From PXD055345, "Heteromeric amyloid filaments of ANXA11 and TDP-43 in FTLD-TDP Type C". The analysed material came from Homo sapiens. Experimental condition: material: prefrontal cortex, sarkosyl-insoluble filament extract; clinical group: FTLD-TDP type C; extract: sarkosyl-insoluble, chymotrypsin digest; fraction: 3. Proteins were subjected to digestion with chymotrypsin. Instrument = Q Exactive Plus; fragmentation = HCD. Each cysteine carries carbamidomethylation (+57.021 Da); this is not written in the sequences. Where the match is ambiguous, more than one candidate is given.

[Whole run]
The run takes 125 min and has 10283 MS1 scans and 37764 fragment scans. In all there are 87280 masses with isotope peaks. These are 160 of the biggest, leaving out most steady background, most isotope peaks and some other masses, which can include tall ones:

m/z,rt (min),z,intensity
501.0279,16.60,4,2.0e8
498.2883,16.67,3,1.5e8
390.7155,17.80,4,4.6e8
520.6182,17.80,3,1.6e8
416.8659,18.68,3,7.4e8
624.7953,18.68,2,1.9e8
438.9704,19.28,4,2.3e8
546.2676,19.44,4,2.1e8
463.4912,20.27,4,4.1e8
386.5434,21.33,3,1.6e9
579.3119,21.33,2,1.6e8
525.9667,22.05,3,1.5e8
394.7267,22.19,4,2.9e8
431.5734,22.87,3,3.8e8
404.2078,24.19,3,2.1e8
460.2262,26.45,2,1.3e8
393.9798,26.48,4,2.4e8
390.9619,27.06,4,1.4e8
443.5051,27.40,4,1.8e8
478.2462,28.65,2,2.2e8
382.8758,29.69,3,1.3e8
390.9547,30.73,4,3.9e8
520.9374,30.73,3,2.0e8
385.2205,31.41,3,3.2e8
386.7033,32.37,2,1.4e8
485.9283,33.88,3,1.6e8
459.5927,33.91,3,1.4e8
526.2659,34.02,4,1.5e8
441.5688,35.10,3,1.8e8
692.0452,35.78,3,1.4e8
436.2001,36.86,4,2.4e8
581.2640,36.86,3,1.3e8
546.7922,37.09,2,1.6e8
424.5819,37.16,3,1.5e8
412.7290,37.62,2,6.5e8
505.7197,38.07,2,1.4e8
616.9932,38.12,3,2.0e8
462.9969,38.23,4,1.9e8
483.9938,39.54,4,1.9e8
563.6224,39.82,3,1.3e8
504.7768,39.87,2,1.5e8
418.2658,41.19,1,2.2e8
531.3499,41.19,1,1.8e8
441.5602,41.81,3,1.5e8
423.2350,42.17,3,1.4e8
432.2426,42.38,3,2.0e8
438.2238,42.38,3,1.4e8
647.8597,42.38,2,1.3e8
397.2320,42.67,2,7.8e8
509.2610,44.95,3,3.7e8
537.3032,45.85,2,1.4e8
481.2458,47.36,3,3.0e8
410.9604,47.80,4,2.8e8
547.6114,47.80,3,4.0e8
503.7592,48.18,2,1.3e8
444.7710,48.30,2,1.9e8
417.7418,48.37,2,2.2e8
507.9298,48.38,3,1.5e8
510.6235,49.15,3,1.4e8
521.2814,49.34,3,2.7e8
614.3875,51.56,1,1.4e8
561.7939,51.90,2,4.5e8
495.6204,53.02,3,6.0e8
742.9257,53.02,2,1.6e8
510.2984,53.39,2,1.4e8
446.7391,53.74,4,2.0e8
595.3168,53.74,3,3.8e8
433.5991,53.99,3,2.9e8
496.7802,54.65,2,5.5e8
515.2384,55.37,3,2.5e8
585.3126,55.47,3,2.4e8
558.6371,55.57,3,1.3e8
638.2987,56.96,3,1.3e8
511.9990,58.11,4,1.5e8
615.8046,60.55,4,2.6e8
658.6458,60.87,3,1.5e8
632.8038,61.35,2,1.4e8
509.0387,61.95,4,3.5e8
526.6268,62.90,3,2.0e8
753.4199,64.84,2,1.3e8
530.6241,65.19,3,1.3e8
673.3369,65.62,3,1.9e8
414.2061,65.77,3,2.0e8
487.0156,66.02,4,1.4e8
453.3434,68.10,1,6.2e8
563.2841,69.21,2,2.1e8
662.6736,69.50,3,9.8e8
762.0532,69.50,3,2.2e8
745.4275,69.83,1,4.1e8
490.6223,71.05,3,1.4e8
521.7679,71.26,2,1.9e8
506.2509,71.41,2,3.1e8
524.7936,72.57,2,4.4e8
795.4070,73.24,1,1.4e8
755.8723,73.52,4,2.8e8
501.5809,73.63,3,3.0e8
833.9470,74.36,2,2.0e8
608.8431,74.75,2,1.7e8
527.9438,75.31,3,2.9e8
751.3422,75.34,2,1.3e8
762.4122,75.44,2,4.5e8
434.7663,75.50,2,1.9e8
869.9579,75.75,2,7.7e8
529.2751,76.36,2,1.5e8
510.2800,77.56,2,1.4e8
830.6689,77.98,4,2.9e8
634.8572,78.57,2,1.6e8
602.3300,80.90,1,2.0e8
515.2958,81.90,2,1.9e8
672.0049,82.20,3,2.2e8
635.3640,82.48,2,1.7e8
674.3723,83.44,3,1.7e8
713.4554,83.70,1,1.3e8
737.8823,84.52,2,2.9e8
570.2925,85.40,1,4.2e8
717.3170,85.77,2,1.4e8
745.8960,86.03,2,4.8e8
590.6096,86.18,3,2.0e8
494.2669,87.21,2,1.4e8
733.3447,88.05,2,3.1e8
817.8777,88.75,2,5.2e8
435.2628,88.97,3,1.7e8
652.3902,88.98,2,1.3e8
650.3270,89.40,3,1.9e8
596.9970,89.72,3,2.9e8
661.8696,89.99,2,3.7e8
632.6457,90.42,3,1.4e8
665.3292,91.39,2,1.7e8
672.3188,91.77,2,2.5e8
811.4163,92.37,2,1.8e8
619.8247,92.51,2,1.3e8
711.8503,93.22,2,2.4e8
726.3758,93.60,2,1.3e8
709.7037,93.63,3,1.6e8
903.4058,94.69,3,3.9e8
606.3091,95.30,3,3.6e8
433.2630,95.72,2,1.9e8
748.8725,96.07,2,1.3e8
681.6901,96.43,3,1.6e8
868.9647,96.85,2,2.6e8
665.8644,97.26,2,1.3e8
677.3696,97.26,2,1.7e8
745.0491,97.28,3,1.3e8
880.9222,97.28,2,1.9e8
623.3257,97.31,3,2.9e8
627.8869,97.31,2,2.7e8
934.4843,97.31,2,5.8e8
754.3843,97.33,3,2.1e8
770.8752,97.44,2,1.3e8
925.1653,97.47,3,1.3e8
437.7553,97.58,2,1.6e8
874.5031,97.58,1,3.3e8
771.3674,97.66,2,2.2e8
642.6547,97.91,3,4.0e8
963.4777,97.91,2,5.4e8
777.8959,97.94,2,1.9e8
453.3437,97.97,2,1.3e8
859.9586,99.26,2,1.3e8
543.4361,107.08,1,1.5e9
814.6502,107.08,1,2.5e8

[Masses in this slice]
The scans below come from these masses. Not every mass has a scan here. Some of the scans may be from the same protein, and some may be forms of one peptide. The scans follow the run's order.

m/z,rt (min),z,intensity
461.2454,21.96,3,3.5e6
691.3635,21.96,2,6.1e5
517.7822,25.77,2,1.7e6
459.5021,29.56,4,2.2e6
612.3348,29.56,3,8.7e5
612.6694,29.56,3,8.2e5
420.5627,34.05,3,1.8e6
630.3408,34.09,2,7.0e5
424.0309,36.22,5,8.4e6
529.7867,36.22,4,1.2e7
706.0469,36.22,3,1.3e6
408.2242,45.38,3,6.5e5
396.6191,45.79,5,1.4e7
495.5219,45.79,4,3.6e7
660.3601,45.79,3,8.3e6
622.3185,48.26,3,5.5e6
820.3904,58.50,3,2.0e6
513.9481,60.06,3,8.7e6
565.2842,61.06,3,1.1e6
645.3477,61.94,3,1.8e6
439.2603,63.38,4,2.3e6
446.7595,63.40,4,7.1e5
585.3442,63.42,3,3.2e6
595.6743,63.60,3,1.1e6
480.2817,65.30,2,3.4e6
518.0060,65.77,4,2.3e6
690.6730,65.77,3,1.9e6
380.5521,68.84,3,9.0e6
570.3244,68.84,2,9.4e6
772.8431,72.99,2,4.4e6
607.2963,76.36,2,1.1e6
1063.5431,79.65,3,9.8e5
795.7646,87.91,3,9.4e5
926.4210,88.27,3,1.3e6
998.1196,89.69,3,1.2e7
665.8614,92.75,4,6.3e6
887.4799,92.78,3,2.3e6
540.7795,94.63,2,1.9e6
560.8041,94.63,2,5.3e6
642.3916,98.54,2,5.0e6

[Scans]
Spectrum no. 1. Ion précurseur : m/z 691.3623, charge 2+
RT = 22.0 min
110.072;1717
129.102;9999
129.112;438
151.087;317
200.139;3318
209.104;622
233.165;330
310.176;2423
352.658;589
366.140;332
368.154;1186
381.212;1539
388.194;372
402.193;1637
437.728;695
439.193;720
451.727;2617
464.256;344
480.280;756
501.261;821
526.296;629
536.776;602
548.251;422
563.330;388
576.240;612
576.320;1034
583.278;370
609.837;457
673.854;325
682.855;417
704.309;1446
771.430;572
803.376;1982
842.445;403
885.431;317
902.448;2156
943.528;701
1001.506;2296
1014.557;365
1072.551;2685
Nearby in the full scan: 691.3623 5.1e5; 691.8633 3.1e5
Proposed peptide: TEHAHQVVVAKY 99%
From: WD repeat-containing protein 1 (WDR1, O75083)
Assignments:
ion	m/z
imm. H	110.072
internal AK	200.139
internal HA	209.104
y2	310.176
b6^2+	352.658
b3	368.154
y3	381.212
b7^2+	402.193
b4	439.193
b8^2+	451.727
y4	480.280
b9^2+	501.261
b10^2+	536.776
y10^2+	576.320
precursor-NH3^2+	682.855
b6	704.309
b7	803.376
b8-NH3	885.431
b8	902.448
y8	943.528
b9	1001.506
y9	1014.557
b10	1072.551

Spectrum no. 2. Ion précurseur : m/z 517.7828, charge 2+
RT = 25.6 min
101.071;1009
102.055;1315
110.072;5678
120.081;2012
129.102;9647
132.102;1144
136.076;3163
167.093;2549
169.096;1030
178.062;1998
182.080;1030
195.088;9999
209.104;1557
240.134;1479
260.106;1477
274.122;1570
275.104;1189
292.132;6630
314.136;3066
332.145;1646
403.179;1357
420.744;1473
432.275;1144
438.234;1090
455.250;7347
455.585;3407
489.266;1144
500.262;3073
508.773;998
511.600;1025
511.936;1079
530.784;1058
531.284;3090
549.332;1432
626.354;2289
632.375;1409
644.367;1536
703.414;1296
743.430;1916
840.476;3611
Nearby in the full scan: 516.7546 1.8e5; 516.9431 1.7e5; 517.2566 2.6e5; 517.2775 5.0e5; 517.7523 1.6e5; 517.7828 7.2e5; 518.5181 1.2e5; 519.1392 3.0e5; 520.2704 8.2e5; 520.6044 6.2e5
Proposed peptide: GHHAKIVCL 99%
From: WD repeat-containing protein 1 (WDR1, O75083)
Assignments:
ion	m/z
imm. H	110.072
y1	132.102
a2	167.093
b2	195.088
internal HA	209.104
internal VC	260.106
y2-H2O	274.122
y2	292.132
b3-H2O	314.136
b3	332.145
b4	403.179
y7^2+	420.744
y8^2+	489.266
precursor-H2O^2+	508.773
b5	531.284
b6-H2O	626.354
y5	632.375
b6	644.367
y6	703.414
b7	743.430
y7	840.476

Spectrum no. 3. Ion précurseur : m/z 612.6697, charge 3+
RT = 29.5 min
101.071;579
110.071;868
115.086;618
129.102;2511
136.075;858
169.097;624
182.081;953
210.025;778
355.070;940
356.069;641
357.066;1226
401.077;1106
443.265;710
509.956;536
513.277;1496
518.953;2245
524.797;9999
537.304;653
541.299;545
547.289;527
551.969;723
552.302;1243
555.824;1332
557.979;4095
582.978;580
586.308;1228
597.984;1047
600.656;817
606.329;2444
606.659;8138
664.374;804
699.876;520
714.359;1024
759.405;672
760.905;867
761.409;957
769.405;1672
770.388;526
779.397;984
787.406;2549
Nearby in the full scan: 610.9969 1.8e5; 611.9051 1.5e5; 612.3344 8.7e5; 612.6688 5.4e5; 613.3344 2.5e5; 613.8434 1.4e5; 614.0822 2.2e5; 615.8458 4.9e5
Proposed peptide: ASRTNKEIRDINRVY as its M+1 isotope 90%
From: Annexin A1 (ANXA1, P04083)
Assignments:
ion	m/z
imm. Y	136.075
y1	182.081
y8^2+	524.797
b10^2+	586.308
precursor-H2O^3+	606.329
precursor-NH3^3+	606.659
y5	664.374
b12^2+	699.876
a7	759.405
y12^2+	760.905
y12^2+ M+1	761.409
b7-H2O	769.405
b7-NH3	770.388
y6	779.397
b7	787.406

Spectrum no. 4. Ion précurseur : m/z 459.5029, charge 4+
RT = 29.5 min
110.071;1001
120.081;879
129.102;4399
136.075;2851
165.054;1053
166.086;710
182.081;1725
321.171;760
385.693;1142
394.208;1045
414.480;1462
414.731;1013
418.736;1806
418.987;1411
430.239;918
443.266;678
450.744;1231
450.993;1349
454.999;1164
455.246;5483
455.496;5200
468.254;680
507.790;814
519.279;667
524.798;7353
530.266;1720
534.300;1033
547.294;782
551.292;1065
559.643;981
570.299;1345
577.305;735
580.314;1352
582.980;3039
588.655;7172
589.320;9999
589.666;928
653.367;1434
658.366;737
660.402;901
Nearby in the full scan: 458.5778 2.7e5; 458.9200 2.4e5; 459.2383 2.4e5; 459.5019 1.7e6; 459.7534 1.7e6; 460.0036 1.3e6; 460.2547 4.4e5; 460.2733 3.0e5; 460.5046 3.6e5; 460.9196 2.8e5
Proposed peptide: ASRTNKEIRDINRVY 99%
From: Annexin A1 (ANXA1, P04083)
Assignments:
ion	m/z
imm. Y	136.075
y1	182.081
b6-NH3^2+	321.171
b7-NH3^2+	385.693
b7^2+	394.208
b8^2+	450.744
precursor-H2O^4+	454.999
precursor-NH3^4+	455.246
precursor-NH3^4+ M+1	455.496
y7^2+	468.254
y8^2+	524.798
b5	530.266
y4	551.292
y13^3+	559.643
b10-H2O^2+	577.305
y9-H2O^2+	580.314
y14^3+	588.655
y9^2+	589.320
y10^2+	653.367
b6	658.366

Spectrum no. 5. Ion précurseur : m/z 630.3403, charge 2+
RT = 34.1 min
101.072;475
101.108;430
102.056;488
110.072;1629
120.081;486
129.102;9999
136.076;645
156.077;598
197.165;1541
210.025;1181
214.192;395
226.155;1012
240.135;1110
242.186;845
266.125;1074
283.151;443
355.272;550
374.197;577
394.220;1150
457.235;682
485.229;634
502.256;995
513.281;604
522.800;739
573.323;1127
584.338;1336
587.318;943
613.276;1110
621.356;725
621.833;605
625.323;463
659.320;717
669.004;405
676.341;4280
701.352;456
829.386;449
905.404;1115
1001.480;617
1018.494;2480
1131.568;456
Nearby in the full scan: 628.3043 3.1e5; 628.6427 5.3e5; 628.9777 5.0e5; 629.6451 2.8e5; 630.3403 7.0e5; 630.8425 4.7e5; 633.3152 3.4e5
Proposed peptide: KIIGGDPKGNNF 90%
From: WD repeat-containing protein 1 (WDR1, O75083)
Assignments:
ion	m/z
a1	101.108
imm. F	120.081
a2	214.192
b2	242.186
b3	355.272
b6	584.338
precursor-NH3^2+	621.833
y6-NH3	659.320
y6	676.341
y9	905.404
y10-NH3	1001.480
y10	1018.494
y11	1131.568

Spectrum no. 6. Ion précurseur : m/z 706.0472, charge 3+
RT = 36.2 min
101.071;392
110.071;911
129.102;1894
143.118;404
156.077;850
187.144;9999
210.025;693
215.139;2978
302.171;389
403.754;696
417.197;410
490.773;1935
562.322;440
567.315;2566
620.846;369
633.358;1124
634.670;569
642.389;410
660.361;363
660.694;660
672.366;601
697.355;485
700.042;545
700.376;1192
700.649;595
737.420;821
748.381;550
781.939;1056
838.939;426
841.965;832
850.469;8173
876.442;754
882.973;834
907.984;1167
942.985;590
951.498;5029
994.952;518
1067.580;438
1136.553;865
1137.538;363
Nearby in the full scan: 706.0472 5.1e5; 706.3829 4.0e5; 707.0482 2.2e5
Proposed peptide: TLSDPETRVKIQDAHRLH 99%
From: WD repeat-containing protein 1 (WDR1, O75083)
Assignments:
ion	m/z
imm. Q	101.071
imm. H	110.071
y1	156.077
a2	187.144
b2	215.139
b3	302.171
b4	417.197
y4	562.322
b11^2+	620.846
y5	633.358
y16^3+	634.670
y17^3+	672.366
precursor-H2O^3+	700.042
precursor-NH3^3+	700.376
y12^2+	737.420
y6	748.381
y14^2+	850.469
y7	876.442
y15^2+	907.984
y16-NH3^2+	942.985
y16^2+	951.498

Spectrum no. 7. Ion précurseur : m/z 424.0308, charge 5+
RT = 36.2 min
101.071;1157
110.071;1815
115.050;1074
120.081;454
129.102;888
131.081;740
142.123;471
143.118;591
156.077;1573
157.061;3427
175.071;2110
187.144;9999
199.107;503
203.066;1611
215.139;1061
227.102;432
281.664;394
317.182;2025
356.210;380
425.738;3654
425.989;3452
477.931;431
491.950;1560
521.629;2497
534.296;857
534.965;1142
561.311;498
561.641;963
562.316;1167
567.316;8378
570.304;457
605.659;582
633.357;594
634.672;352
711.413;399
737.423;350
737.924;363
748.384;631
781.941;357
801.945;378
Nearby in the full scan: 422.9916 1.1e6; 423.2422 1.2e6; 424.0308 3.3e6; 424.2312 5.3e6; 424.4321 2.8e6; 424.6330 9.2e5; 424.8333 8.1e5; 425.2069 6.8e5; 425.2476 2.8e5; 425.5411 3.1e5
The same neutral mass as scan 6, at another charge and at about the same time. Recurring here: that scan's b2, y1, y4, y5, y6, y12^2+ and y16^3+.
Proposed peptide: TLSDPETRVKIQDAHRLH 99%
From: WD repeat-containing protein 1 (WDR1, O75083)
Assignments:
ion	m/z
imm. Q	101.071
imm. H	110.071
y1	156.077
internal SD-CO	175.071
a2	187.144
internal PE-CO	199.107
internal SD	203.066
b2	215.139
internal PE	227.102
y4^2+	281.664
y5^2+	317.182
y12^3+	491.950
y13^3+	534.965
y4	562.316
y14^3+	567.316
y15^3+	605.659
y5	633.357
y16^3+	634.672
internal PETRVK	711.413
y12^2+	737.423
y12^2+ M+1	737.924
y6	748.384
y13^2+	801.945

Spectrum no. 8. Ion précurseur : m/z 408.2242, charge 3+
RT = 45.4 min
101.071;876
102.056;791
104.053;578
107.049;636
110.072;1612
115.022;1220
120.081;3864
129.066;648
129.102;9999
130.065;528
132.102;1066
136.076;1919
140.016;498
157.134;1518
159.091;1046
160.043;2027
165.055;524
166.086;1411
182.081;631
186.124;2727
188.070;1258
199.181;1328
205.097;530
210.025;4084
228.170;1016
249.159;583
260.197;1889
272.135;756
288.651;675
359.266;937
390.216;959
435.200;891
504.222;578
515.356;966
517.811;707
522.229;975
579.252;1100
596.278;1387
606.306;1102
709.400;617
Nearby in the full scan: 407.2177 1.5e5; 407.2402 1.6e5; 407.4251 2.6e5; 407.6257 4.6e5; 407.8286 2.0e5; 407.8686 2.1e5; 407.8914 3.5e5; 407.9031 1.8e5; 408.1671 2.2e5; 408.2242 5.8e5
Proposed peptide: RDYSGQGVVKL as its M+1 isotope 99%
From: WD repeat-containing protein 1 (WDR1, O75083)
Assignments:
ion	m/z
imm. Q	101.071
y1	132.102
imm. Y	136.076
y2	260.197
b2	272.135
y3	359.266
b3	435.200
b4-H2O	504.222
y5	515.356
b4	522.229
b5	579.252

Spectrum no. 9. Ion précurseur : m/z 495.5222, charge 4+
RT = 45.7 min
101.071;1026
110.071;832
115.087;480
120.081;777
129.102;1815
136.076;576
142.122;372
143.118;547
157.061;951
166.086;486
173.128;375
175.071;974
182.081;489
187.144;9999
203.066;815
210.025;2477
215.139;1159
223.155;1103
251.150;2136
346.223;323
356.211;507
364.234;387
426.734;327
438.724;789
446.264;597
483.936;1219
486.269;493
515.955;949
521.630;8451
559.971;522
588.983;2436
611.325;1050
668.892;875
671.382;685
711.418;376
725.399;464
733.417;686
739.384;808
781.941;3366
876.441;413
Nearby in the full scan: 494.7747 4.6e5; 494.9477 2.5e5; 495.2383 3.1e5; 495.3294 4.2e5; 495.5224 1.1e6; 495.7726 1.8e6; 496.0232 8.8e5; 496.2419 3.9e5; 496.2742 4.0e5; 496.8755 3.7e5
Against scan 7, this peptide measures about 137.06 Da lighter. Recurring here: scan 7's b2. Shifted by that mass, divided by the ion's charge: that scan's y6 to 611.325 (y5 here), y12^2+ to 668.892 (y11^2+ here), y12^3+ to 446.264 (y11^3+ here), y13^2+ to 733.417 (y12^2+ here), y14^3+ to 521.630 (y13^3+ here).
Proposed peptide: TLSDPETRVKIQDAHRL 99%
From: WD repeat-containing protein 1 (WDR1, O75083)
Assignments:
ion	m/z
imm. Q	101.071
imm. H	110.071
internal SD-CO	175.071
a2	187.144
internal SD	203.066
b2	215.139
y7^2+	426.734
y11^3+	446.264
internal ETRV	486.269
y13^3+	521.630
y14^3+	559.971
y15^3+	588.983
y5	611.325
y11^2+	668.892
internal PETRVK	711.418
y12^2+	733.417
y6	739.384
y13^2+	781.941

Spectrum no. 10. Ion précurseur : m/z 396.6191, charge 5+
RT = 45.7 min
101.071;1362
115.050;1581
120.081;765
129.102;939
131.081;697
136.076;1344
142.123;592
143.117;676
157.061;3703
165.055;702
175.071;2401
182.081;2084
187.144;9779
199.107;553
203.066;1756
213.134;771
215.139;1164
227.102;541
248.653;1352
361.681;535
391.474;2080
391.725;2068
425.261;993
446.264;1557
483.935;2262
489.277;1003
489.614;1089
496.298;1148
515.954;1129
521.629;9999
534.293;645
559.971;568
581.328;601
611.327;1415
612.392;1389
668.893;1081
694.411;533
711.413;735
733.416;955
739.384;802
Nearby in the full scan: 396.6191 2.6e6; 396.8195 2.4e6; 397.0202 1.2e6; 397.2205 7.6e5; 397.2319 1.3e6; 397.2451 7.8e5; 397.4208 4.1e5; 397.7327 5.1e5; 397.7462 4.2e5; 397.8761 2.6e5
The same neutral mass as scan 9, at another charge and at about the same time. The peaks in common include scan 9's b2, y5, y6, y11^2+, y11^3+, y12^2+, y13^3+ and y14^3+.
Proposed peptide: TLSDPETRVKIQDAHRL 99%
From: WD repeat-containing protein 1 (WDR1, O75083)
Assignments:
ion	m/z
imm. Q	101.071
internal SD-CO	175.071
a2	187.144
internal PE-CO	199.107
internal SD	203.066
y3^2+	213.134
b2	215.139
internal PE	227.102
y4^2+	248.653
y6-NH3^2+	361.681
y3	425.261
y11^3+	446.264
y12^3+	489.277
y12^3+ M+1	489.614
y4	496.298
y13^3+	521.629
y14^3+	559.971
y5	611.327
y11^2+	668.893
internal PETRVK	711.413
y12^2+	733.416
y6	739.384

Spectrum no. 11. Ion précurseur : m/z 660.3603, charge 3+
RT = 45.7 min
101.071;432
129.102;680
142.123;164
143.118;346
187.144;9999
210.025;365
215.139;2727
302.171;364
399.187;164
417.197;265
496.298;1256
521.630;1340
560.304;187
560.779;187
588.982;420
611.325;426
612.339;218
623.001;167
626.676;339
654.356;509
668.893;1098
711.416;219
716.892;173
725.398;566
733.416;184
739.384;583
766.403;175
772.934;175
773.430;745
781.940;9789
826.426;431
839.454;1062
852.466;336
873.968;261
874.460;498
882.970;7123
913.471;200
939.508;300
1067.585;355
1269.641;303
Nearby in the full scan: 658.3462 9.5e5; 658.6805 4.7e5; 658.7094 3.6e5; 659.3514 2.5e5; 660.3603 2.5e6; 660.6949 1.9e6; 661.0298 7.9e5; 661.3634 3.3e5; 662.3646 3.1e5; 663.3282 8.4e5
The same neutral mass as scan 10, in a different charge state and at about the same time. The peaks in common include scan 10's b2, y4, y5, y6, y11^2+ and y12^2+.
Proposed peptide: TLSDPETRVKIQDAHRL 99%
From: WD repeat-containing protein 1 (WDR1, O75083)
Assignments:
ion	m/z
imm. Q	101.071
a2	187.144
b2	215.139
b3	302.171
b4-H2O	399.187
b4	417.197
y4	496.298
y15^3+	588.982
y5	611.325
b11-NH3^2+	612.339
y16^3+	626.676
precursor-H2O^3+	654.356
y11^2+	668.893
internal PETRVK	711.416
y12^2+	733.416
y6	739.384
y13-H2O^2+	772.934
y13-NH3^2+	773.430
y13^2+	781.940
y14^2+	839.454
y7	852.466
y15-H2O^2+	873.968
y15-NH3^2+	874.460
y15^2+	882.970
y16^2+	939.508

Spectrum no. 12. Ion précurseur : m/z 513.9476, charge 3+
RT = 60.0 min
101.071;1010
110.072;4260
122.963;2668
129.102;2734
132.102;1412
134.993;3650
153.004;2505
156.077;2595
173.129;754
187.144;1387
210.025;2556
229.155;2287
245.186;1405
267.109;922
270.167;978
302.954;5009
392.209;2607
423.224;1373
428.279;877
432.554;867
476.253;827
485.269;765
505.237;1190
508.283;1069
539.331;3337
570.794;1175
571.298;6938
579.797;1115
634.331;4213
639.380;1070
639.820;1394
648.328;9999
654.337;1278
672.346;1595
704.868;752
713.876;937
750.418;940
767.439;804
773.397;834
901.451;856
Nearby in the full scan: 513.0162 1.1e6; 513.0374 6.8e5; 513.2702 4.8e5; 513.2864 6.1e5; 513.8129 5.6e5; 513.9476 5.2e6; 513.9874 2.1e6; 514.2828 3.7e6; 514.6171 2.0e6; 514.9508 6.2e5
Proposed peptide: RIWDTTQKEHLL 99%
From: WD repeat-containing protein 1 (WDR1, O75083)
Assignments:
ion	m/z
imm. Q	101.071
imm. H	110.072
y1	132.102
y2	245.186
internal EH	267.109
a3	428.279
y8^2+	485.269
internal KEHL	508.283
b9-H2O^2+	570.794
b4	571.298
b9^2+	579.797
y5	639.380
b10-NH3^2+	639.820
b10^2+	648.328
b5-H2O	654.337
b5	672.346
b11^2+	704.868
y6-NH3	750.418
y6	767.439
b6	773.397
b7	901.451

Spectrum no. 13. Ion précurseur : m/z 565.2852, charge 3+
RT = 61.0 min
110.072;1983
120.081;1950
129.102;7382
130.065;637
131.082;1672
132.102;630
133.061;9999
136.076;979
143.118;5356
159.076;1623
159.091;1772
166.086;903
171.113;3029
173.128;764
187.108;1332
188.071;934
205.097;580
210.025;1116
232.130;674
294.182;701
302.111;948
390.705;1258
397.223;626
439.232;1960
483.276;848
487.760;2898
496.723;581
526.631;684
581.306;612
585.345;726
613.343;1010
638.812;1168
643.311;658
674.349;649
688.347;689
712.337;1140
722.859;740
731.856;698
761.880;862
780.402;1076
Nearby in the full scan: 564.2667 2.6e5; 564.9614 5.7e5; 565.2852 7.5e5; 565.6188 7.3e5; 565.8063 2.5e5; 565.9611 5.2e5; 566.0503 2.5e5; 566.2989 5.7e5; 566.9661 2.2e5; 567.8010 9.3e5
Proposed peptide: SASGDKTSKIWDVSVN 90%
From: WD repeat-containing protein 1 (WDR1, O75083)
Assignments:
ion	m/z
a2	131.082
y1	133.061
b2	159.076
imm. W	159.091
y2	232.130
b11^2+	581.306
b12^2+	638.812
b13^2+	688.347
b14-H2O^2+	722.859
b14^2+	731.856

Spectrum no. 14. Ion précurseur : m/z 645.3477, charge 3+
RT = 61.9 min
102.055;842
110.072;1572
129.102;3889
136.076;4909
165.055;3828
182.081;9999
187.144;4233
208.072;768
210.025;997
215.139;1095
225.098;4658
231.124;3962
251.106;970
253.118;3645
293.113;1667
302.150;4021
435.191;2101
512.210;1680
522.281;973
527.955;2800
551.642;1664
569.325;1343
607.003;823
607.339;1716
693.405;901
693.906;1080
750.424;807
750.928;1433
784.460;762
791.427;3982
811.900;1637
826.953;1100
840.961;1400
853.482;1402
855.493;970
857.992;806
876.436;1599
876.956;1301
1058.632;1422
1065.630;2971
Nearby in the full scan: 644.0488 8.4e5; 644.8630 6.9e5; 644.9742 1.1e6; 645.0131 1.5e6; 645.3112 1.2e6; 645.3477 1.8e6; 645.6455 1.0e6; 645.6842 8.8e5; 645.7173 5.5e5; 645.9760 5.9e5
Proposed peptide: KDEGKLLEAKGPVTDVAY as its M+1 isotope 60%
From: WD repeat-containing protein 1 (WDR1, O75083), if the peptide is right
Assignments:
ion	m/z
imm. E	102.055
imm. Y	136.076
y1	182.081
y2	253.118
b7	784.460
b15^2+	791.427
b16^2+	840.961

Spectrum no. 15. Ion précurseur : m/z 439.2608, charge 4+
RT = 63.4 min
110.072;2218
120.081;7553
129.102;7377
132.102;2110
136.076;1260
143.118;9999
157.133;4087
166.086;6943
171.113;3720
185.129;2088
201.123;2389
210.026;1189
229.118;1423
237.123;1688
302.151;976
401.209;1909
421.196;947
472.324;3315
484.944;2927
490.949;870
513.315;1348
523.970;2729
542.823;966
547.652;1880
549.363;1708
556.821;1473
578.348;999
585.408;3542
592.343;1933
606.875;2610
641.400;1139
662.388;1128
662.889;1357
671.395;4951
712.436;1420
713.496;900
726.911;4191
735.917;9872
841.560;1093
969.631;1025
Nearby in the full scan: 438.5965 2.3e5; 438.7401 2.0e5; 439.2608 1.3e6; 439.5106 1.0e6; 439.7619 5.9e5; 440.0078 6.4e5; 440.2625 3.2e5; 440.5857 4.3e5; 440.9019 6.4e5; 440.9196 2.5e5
Proposed peptide: LAVEEDKQQKIARLL 99%
From: Calcium homeostasis endoplasmic reticulum protein (CHERP, Q8IWX8)
Assignments:
ion	m/z
y1	132.102
internal AV-CO	143.118
a2	157.133
internal AV	171.113
b2	185.129
internal VE-CO	201.123
internal VE	229.118
y4	472.324
y12^3+	490.949
internal KQQK	513.315
y13^3+	523.970
y14^3+	547.652
y9^2+	549.363
y5	585.408
y10^2+	606.875
y11-H2O^2+	662.388
y11-NH3^2+	662.889
y11^2+	671.395
y6	713.496
y12-H2O^2+	726.911
y12^2+	735.917
y7	841.560

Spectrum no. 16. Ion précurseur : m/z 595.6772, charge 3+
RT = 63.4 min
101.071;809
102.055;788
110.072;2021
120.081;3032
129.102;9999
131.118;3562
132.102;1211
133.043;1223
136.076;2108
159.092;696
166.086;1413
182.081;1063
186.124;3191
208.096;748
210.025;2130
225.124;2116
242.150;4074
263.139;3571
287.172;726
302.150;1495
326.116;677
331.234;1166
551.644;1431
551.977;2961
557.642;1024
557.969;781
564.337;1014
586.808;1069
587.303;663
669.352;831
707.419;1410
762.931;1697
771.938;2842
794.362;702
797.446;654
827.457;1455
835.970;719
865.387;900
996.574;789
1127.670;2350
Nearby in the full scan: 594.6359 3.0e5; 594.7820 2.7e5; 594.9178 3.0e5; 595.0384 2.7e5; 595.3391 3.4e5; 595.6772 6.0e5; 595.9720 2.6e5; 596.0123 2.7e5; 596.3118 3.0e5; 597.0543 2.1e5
Proposed peptide: LQETGKPLDETLKKAL as its M+1 isotope 90%
From: Annexin A1 (ANXA1, P04083)
Assignments:
ion	m/z
imm. Q	101.071
imm. E	102.055
y1	132.102
b2-NH3	225.124
b2	242.150
internal TGK	287.172
y3	331.234
y10^2+	564.337
y13^2+	707.419
y14-H2O^2+	762.931
y14^2+	771.938
y15-NH3^2+	827.457
y15^2+	835.970
y10	1127.670

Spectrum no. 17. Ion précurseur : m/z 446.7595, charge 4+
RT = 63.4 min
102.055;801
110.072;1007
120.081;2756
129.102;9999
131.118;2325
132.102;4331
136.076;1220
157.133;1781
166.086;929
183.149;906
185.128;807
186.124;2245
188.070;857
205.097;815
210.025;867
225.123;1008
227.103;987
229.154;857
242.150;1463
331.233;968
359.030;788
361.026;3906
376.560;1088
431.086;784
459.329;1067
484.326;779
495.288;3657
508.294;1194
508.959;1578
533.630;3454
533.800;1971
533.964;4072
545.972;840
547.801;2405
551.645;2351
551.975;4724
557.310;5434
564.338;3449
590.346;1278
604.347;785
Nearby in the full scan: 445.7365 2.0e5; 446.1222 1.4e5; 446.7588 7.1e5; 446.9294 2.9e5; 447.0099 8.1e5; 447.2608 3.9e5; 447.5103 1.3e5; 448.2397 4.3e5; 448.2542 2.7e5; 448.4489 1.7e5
Proposed peptide: LQETGKPLDETLKKAL 90%
From: Annexin A1 (ANXA1, P04083)
Assignments:
ion	m/z
imm. E	102.055
y1	132.102
y2-H2O	185.128
b2-NH3	225.123
b2	242.150
y3	331.233
y10^3+	376.560
y4	459.329
b15^3+	551.645
y10^2+	564.338

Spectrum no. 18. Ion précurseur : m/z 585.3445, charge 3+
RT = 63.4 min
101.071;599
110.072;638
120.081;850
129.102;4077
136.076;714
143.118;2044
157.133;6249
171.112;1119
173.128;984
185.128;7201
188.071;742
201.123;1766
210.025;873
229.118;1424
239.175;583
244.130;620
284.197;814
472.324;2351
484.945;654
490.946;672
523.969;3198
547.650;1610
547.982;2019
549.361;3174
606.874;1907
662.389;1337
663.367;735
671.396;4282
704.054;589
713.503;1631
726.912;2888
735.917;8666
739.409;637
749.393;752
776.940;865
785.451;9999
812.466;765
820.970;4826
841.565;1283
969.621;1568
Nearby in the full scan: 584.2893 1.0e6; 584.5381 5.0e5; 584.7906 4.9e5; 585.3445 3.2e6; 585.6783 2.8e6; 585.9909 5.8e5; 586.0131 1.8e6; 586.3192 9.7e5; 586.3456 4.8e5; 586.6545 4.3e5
Same neutral mass as scan 15, at another charge and at about the same time. The peaks in common include that scan's y7, y9^2+, y10^2+, y11^2+, y12^2+, y12^3+, y13^3+ and y14^3+.
Proposed peptide: LAVEEDKQQKIARLL 99%
From: Calcium homeostasis endoplasmic reticulum protein (CHERP, Q8IWX8)
Assignments:
ion	m/z
imm. Q	101.071
internal AV-CO	143.118
a2	157.133
internal AV	171.112
b2	185.128
internal VE-CO	201.123
internal VE	229.118
internal DK	244.130
b3	284.197
y4	472.324
y12^3+	490.946
y13^3+	523.969
y14^3+	547.650
y14^3+ M+1	547.982
y9^2+	549.361
y10^2+	606.874
y11-H2O^2+	662.389
y11^2+	671.396
y6	713.503
y12-H2O^2+	726.912
y12^2+	735.917
y13-NH3^2+	776.940
y13^2+	785.451
y14^2+	820.970
y7	841.565
y8	969.621

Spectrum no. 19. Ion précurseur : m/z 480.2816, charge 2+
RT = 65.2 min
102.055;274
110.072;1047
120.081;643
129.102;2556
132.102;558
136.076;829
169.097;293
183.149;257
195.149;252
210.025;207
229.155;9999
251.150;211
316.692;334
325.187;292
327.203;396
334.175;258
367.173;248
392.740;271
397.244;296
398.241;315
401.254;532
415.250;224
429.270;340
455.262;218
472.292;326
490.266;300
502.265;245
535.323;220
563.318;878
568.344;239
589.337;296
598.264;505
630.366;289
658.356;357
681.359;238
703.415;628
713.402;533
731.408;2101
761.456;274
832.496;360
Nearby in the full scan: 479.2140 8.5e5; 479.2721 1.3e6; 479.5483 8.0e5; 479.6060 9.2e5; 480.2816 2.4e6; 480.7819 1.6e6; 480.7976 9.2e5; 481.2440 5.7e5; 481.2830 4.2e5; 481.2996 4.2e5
Proposed peptide: TKGLYPAPL 65%
Assignments:
ion	m/z
y1	132.102
imm. Y	136.076
internal PA	169.097
y2	229.155
internal GLY	334.175
y4	397.244
a5	535.323
b5	563.318
a7	703.415
b7-H2O	713.402
b7	731.408

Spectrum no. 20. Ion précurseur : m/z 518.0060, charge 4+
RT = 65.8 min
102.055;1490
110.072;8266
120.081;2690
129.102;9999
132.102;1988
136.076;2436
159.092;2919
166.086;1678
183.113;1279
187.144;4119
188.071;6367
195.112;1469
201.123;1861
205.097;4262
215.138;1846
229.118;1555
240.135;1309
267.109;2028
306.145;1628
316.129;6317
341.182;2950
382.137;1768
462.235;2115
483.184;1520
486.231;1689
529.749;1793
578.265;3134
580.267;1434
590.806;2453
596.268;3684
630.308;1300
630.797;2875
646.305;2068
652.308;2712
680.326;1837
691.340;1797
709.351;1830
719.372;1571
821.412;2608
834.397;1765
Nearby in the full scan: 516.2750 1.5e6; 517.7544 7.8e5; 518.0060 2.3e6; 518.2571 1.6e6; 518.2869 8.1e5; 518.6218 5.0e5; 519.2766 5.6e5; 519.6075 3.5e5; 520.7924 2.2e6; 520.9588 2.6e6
Proposed peptide: LDEHTLVTTSHDASVKEW as its M+1 isotope 99%
From: WD repeat-containing protein 1 (WDR1, O75083)
Assignments:
ion	m/z
imm. E	102.055
imm. H	110.072
imm. W	159.092
internal TL-CO	187.144
a2	201.123
y1	205.097
internal TL	215.138
b2	229.118
internal EH	267.109
y2-H2O	316.129
internal DEH	382.137
y3	462.235
internal DEHT	483.184
y8^2+	486.231
y9^2+	529.749
y10^2+	580.267
b5	596.268
y11^2+	630.797
y17^3+	652.308
y12^2+	680.326
b6-H2O	691.340
b6	709.351
y6	719.372
y7	834.397

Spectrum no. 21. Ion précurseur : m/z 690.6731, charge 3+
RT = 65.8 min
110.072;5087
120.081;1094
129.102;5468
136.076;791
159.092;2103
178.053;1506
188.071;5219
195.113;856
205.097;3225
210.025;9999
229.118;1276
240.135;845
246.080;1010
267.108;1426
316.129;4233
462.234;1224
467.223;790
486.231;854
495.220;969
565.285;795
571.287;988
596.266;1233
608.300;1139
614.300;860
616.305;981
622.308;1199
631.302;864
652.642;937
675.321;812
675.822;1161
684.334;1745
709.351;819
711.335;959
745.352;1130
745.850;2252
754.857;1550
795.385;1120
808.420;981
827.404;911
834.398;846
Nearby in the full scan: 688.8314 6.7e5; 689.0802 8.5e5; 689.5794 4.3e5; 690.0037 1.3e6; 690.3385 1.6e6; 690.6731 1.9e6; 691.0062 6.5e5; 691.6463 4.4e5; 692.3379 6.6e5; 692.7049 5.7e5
Proposed peptide: LDEHTLVTTSHDASVKEW as its M+2 isotope 99%
From: WD repeat-containing protein 1 (WDR1, O75083)
Assignments:
ion	m/z
imm. H	110.072
imm. W	159.092
y1	205.097
b2	229.118
y2-H2O	316.129
y3	462.234
a4	467.223
y8^2+	486.231
b4	495.220
b5	596.266
y5-NH3	631.302
b12^2+	675.321
b12^2+ M+1	675.822
precursor-NH3^3+	684.334
b6	709.351
b14-H2O^2+	745.352
b14-H2O^2+ M+1	745.850
b7	808.420
y7	834.398

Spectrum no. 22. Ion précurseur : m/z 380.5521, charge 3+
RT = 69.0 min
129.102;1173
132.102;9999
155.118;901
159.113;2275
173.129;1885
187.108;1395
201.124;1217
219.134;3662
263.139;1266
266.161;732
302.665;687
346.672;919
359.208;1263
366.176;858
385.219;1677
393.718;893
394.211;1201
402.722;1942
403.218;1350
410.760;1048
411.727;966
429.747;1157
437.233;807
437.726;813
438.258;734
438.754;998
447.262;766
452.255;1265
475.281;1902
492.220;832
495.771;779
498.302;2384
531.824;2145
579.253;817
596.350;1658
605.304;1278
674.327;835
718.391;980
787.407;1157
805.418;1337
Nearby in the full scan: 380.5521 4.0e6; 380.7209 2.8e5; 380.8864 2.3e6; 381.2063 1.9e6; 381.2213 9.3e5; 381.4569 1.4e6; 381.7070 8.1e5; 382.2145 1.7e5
Proposed peptide: QKDHLLSVSL 90%
From: WD repeat-containing protein 1 (WDR1, O75083)
Assignments:
ion	m/z
y1	132.102
internal SV-CO	159.113
internal SV	187.108
y2-H2O	201.124
y2	219.134
b5-H2O^2+	302.665
b6-H2O^2+	359.208
internal DHL	366.176
b7-H2O^2+	402.722
b7-NH3^2+	403.218
b7^2+	411.727
b8-H2O^2+	452.255
b4-NH3	492.220
b9-H2O^2+	495.771
b5-NH3	605.304
b6-NH3	718.391
b7-NH3	805.418

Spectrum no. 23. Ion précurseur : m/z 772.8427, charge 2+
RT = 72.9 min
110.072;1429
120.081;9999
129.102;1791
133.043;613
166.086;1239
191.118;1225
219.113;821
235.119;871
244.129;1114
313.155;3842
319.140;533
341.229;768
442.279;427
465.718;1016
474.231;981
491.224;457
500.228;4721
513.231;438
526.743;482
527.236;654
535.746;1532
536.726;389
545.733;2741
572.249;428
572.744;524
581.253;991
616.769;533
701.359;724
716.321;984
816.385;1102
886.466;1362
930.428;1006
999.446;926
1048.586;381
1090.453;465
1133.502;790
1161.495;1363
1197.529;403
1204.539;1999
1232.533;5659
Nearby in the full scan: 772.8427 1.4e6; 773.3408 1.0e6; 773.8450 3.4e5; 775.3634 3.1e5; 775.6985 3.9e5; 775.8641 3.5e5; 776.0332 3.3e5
Proposed peptide: RLATGSDDNCAAFF 99%
From: WD repeat-containing protein 1 (WDR1, O75083)
Assignments:
ion	m/z
imm. F	120.081
imm. C(cam)	133.043
y1	166.086
internal AF-CO	191.118
internal AF	219.113
y2	313.155
b3	341.229
b4	442.279
b9^2+	465.718
b10-H2O^2+	536.726
b10^2+	545.733
b11-H2O^2+	572.249
b11-NH3^2+	572.744
b11^2+	581.253
b12^2+	616.769
b7	701.359
b8	816.385
b9	930.428
b10	1090.453
a11	1133.502
b11	1161.495
a12	1204.539
b12	1232.533

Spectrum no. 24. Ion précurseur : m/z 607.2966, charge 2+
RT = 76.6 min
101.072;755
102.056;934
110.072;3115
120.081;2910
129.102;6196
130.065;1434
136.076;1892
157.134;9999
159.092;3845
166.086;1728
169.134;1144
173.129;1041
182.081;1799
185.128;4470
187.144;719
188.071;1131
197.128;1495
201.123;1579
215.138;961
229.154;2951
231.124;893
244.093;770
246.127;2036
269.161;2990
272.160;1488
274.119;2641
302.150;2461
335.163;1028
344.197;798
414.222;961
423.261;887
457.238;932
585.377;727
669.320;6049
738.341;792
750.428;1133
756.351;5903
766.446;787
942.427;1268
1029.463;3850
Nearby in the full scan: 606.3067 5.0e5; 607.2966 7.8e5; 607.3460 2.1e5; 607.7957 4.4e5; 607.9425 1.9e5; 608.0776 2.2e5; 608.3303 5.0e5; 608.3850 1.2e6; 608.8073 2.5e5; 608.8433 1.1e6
Proposed peptide: AISWSPDSTHL 99%
From: WD repeat-containing protein 1 (WDR1, O75083)
Assignments:
ion	m/z
imm. H	110.072
a2	157.134
imm. W	159.092
internal IS-CO	173.129
b2	185.128
internal IS	201.123
y2	269.161
b3	272.160
internal SW	274.119
y6^2+	335.163
y4	457.238
y6	669.320
y7-H2O	738.341
y7	756.351
y8	942.427
y9	1029.463

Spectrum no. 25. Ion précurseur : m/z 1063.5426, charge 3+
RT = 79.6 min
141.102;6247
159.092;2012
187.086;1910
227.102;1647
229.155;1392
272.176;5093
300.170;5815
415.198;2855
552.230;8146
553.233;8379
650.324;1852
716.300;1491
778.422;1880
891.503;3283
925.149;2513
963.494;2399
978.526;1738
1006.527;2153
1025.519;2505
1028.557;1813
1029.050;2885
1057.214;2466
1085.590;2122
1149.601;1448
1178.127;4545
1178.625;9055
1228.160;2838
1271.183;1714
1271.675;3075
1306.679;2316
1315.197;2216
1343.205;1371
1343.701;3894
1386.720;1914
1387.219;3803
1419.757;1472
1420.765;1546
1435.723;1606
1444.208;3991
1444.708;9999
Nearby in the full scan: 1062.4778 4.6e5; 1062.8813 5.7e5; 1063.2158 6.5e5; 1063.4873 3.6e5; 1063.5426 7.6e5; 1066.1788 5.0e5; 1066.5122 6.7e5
Proposed peptide: LWDSGSSVGEITGHN(deam)KVINSVDIKQSRPY as its M+1 isotope 90%
From: WD repeat-containing protein 1 (WDR1, O75083)
Assignments:
ion	m/z
imm. W	159.092
a2	272.176
b2	300.170
b3	415.198
y5	650.324
y6	778.422
y7	891.503
y26^3+	925.149
y27^3+	963.494
y17^2+	978.526
y8	1006.527
y28^3+	1025.519
y18^2+	1029.050
precursor-H2O^3+	1057.214
y19^2+	1085.590
y21^2+	1178.625
y22^2+	1228.160
y23^2+	1271.675
y11	1306.679
y24^2+	1315.197
y25^2+	1343.701
y26^2+	1387.219
y12	1419.757
y12 M+1	1420.765
y27-H2O^2+	1435.723
y27^2+	1444.708

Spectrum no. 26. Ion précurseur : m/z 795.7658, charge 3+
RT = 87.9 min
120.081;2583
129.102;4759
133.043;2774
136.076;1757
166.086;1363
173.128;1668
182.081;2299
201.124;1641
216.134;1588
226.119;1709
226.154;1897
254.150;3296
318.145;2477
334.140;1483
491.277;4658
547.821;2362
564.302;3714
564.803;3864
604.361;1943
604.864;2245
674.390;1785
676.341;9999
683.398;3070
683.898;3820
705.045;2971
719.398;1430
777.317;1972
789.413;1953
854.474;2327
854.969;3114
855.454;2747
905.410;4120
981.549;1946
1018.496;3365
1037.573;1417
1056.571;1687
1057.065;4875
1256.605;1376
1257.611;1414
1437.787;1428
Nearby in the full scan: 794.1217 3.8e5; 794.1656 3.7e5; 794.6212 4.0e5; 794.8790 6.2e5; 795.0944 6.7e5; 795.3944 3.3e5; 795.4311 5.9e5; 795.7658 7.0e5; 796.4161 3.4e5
Proposed peptide: ASLPQVERGVSKIIGGDPKGNNF as its M+2 isotope 90%
From: WD repeat-containing protein 1 (WDR1, O75083)
Assignments:
ion	m/z
imm. F	120.081
y1	166.086
b3-H2O	254.150
b13-H2O^2+	674.390
y6	676.341
b13^2+	683.398
b13^2+ M+1	683.898
precursor-NH3^3+	789.413
b17^2+	854.474
b17^2+ M+1	854.969
y9	905.410
y10	1018.496
b10	1037.573
y20^2+	1056.571
y20^2+ M+1	1057.065

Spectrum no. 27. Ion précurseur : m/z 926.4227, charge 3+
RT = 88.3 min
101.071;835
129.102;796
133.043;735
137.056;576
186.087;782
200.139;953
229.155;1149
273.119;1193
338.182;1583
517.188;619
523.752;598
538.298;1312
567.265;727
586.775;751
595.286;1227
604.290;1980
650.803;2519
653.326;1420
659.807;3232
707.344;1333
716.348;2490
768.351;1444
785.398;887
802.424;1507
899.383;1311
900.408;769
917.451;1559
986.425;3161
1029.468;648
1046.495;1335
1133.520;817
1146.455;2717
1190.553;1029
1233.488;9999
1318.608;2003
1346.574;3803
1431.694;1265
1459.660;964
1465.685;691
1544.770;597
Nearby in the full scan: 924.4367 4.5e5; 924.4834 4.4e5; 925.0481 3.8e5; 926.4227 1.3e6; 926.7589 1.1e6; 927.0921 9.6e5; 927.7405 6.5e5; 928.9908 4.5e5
Proposed peptide: QVSRMTVDESGQLISCSMDDTVRY 99%
From: WD repeat-containing protein 1 (WDR1, O75083)
Assignments:
ion	m/z
a1	101.071
imm. C(cam)	133.043
internal GQ	186.087
a2	200.139
internal SGQ	273.119
y2	338.182
b9^2+	523.752
y4	538.298
b10^2+	567.265
b11-H2O^2+	586.775
b12-H2O^2+	650.803
y5	653.326
b12^2+	659.807
b13-H2O^2+	707.344
b13^2+	716.348
y6	768.351
b7-NH3	785.398
b7	802.424
b8	917.451
y8	986.425
b9-NH3	1029.468
b9	1046.495
b10	1133.520
y9	1146.455
b11	1190.553
y10	1233.488
b12	1318.608
y11	1346.574
b13	1431.694
y12	1459.660
b14	1544.770

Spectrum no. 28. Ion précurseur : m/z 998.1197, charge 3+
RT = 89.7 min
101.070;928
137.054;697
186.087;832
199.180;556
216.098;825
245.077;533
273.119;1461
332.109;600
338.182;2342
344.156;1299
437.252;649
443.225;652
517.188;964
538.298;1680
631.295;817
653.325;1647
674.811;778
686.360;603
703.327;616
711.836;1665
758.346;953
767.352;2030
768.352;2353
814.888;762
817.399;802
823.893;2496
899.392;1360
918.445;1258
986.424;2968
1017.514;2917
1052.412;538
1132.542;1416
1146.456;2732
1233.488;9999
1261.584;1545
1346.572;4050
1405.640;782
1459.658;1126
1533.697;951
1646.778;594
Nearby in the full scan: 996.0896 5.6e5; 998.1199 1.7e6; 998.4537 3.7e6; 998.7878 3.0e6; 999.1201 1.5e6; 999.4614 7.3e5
Compared with scan 27, the neutral mass is about 215.09 Da heavier. Recurring here: scan 27's y4, y5, y6, y8, y9, y10, y11 and y12. Shifted by that mass, divided by the ion's charge: that scan's b7 to 1017.514 (b9 here), b8 to 1132.542 (b10 here), b9 to 1261.584 (b11 here), b9^2+ to 631.295 (b11^2+ here), b10^2+ to 674.811 (b12^2+ here).
Proposed peptide: TNQVSRMTVDESGQLISCSMDDTVRY 99%
From: WD repeat-containing protein 1 (WDR1, O75083)
Assignments:
ion	m/z
imm. Q	101.070
internal GQ	186.087
b2	216.098
internal DE	245.077
internal SGQ	273.119
internal DES	332.109
y2	338.182
b3	344.156
y3	437.252
b4	443.225
y4	538.298
b11^2+	631.295
y5	653.325
b12^2+	674.811
b6	686.360
b13^2+	703.327
b14-H2O^2+	758.346
b14^2+	767.352
y6	768.352
b15-H2O^2+	814.888
b7	817.399
b15^2+	823.893
y7	899.392
b8	918.445
y8	986.424
b9	1017.514
b10	1132.542
y9	1146.456
y10	1233.488
b11	1261.584
y11	1346.572
b13	1405.640
y12	1459.658
b14	1533.697
b15	1646.778

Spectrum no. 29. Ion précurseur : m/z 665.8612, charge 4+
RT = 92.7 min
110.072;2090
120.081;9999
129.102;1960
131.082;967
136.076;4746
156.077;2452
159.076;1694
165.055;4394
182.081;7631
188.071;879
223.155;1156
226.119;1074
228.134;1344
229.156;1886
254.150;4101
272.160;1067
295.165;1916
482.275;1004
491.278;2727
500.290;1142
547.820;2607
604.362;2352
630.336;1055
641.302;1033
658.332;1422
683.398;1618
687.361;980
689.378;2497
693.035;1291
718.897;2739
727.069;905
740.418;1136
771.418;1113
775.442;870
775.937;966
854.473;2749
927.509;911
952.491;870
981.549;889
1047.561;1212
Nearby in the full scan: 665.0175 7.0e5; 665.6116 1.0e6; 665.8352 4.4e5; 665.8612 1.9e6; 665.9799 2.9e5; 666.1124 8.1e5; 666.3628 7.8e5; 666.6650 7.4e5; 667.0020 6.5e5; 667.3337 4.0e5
Proposed peptide: ASLPQVERGVSKIIGGDPKGNNFLY as its M+1 isotope 90%
From: WD repeat-containing protein 1 (WDR1, O75083)
Assignments:
ion	m/z
imm. F	120.081
a2	131.082
imm. Y	136.076
b2	159.076
y1	182.081
internal PQ	226.119
internal QV	228.134
b3-H2O	254.150
b3	272.160
y2	295.165
internal PKGNNF	658.332
b13^2+	683.398
b17^2+	854.473
y8	952.491

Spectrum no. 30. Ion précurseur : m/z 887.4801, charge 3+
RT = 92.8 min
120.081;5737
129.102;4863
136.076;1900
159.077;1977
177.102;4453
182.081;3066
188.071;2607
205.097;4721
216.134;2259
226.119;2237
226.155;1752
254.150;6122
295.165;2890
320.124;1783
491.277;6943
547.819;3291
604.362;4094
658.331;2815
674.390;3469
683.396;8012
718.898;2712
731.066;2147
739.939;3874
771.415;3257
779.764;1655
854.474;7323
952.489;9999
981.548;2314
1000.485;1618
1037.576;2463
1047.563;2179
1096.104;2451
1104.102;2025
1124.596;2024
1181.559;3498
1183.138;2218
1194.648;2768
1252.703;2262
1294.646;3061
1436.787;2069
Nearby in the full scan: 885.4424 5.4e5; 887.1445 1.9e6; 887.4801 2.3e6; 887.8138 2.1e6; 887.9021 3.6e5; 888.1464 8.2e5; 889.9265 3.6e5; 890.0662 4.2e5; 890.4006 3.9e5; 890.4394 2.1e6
Proposed peptide: ASLPQVERGVSKIIGGDPKGNNFLY as its M+1 isotope 90%
From: WD repeat-containing protein 1 (WDR1, O75083)
Assignments:
ion	m/z
imm. F	120.081
imm. Y	136.076
b2	159.077
y1	182.081
internal SK	216.134
internal PQ	226.119
internal PK	226.155
b3-H2O	254.150
y2	295.165
internal PKGNNF	658.331
b13-H2O^2+	674.390
b13^2+	683.396
b14^2+	739.939
b17^2+	854.474
y8	952.489
b10	1037.576
y11	1181.559
b23^2+	1183.138
y22^2+	1194.648
b12	1252.703
y12	1294.646

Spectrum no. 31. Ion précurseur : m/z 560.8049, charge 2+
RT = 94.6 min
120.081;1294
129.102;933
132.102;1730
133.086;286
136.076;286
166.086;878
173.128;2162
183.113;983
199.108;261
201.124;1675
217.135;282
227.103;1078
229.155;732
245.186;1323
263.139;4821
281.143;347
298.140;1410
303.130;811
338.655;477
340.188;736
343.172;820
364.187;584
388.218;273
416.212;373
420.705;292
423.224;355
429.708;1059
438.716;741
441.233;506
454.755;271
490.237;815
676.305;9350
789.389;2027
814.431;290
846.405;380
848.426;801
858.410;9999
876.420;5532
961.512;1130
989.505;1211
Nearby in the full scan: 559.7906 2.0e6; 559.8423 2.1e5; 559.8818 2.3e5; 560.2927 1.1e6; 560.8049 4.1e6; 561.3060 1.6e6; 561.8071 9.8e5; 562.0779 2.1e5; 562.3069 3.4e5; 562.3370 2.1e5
Proposed peptide: RADFADISIL 98%
From: Heme transporter HRG1 (SLC48A1, Q6P1K1)
Assignments:
ion	m/z
imm. F	120.081
y1	132.102
internal IS-CO	173.128
internal IS-H2O	183.113
internal IS	201.124
y2	245.186
b5^2+	281.143
b6^2+	338.655
b3	343.172
b8-H2O^2+	429.708
b8^2+	438.716
b4	490.237
b6	676.305
b7	789.389
a8	848.426
b8-H2O	858.410
b8	876.420
a9	961.512
b9	989.505

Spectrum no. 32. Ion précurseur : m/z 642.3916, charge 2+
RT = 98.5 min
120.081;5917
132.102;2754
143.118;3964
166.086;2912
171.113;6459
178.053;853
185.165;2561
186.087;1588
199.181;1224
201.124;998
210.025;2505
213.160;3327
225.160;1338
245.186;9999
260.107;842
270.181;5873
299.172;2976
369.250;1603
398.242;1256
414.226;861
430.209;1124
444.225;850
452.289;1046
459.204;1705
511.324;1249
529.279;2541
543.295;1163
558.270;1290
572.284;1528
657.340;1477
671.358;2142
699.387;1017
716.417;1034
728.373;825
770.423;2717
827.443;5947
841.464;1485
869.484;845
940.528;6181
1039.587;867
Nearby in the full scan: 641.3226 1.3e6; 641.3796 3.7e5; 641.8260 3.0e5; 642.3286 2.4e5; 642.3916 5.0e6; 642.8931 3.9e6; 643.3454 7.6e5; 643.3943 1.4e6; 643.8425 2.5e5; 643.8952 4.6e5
Proposed peptide: AVVVCIGQIVLL 99%
From: WD repeat-containing protein 1 (WDR1, O75083)
Assignments:
ion	m/z
y1	132.102
a2	143.118
b2	171.113
internal IV-CO	185.165
internal GQ	186.087
internal IV	213.160
y2	245.186
internal VC	260.107
b3	270.181
internal IGQ	299.172
b4	369.250
internal GQIV	398.242
internal VCIG	430.209
internal CIGQ	459.204
b5	529.279
b7	699.387
b8	827.443
b9	940.528
b10	1039.587

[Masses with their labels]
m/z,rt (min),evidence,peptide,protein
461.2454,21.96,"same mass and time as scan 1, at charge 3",TEHAHQVVVAKY,WDR1
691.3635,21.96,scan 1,TEHAHQVVVAKY,WDR1
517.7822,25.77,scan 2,GHHAKIVCL,WDR1
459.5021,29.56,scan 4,ASRTNKEIRDINRVY,ANXA1
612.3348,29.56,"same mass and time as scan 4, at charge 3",ASRTNKEIRDINRVY,ANXA1
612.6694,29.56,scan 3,ASRTNKEIRDINRVY as its M+1 isotope,ANXA1
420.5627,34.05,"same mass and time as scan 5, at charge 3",KIIGGDPKGNNF,WDR1
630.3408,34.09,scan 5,KIIGGDPKGNNF,WDR1
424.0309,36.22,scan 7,TLSDPETRVKIQDAHRLH,WDR1
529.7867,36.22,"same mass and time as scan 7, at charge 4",TLSDPETRVKIQDAHRLH,WDR1
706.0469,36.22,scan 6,TLSDPETRVKIQDAHRLH,WDR1
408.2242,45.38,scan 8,RDYSGQGVVKL as its M+1 isotope,WDR1
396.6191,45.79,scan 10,TLSDPETRVKIQDAHRL,WDR1
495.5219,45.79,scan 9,TLSDPETRVKIQDAHRL,WDR1
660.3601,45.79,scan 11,TLSDPETRVKIQDAHRL,WDR1
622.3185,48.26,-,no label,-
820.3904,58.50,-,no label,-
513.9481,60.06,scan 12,RIWDTTQKEHLL,WDR1
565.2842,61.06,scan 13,SASGDKTSKIWDVSVN,WDR1
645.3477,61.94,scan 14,KDEGKLLEAKGPVTDVAY as its M+1 isotope (uncertain),"WDR1, if the peptide is right"
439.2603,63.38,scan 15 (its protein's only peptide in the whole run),LAVEEDKQQKIARLL,CHERP (rests on one peptide)
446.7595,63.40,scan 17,LQETGKPLDETLKKAL,ANXA1
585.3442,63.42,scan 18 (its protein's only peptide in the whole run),LAVEEDKQQKIARLL,CHERP (rests on one peptide)
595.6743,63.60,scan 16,LQETGKPLDETLKKAL as its M+1 isotope,ANXA1
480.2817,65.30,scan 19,TKGLYPAPL (uncertain),-
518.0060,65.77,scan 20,LDEHTLVTTSHDASVKEW as its M+1 isotope,WDR1
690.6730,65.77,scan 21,LDEHTLVTTSHDASVKEW as its M+2 isotope,WDR1
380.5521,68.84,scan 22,QKDHLLSVSL,WDR1
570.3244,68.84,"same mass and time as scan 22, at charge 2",QKDHLLSVSL,WDR1
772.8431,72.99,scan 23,RLATGSDDNCAAFF,WDR1
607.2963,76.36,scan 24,AISWSPDSTHL,WDR1
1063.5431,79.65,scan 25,LWDSGSSVGEITGHN(deam)KVINSVDIKQSRPY as its M+1 isotope,WDR1
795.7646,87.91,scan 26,ASLPQVERGVSKIIGGDPKGNNF as its M+2 isotope,WDR1
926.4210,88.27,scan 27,QVSRMTVDESGQLISCSMDDTVRY,WDR1
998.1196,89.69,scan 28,TNQVSRMTVDESGQLISCSMDDTVRY,WDR1
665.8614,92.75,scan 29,ASLPQVERGVSKIIGGDPKGNNFLY as its M+1 isotope,WDR1
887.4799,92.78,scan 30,ASLPQVERGVSKIIGGDPKGNNFLY as its M+1 isotope,WDR1
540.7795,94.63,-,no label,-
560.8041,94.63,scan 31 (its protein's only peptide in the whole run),RADFADISIL,SLC48A1 (rests on one peptide)
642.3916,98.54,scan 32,AVVVCIGQIVLL,WDR1

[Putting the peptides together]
- Scans 1, 2, 5, 6, 7, 8, 9, 10, 11, 12, 13, 20, 21, 22, 23, 24, 25, 26, 27, 28, 29, 30 and 32: 18 peptides of WD repeat-containing protein 1 (WDR1, O75083). These scans cover residues 10-34, 55-66, 83-94, 132-174, 239-249, 251-266, 288-297, 365-390, 396-406, 421-432, 530-538, 560-577 and 585-602 of its 606 residues. Scan 14 may belong here too.
- Scans 3, 4, 16 and 17: 2 peptides of Annexin A1 (ANXA1, P04083). These scans cover residues 85-100 and 142-156 of its 346 residues.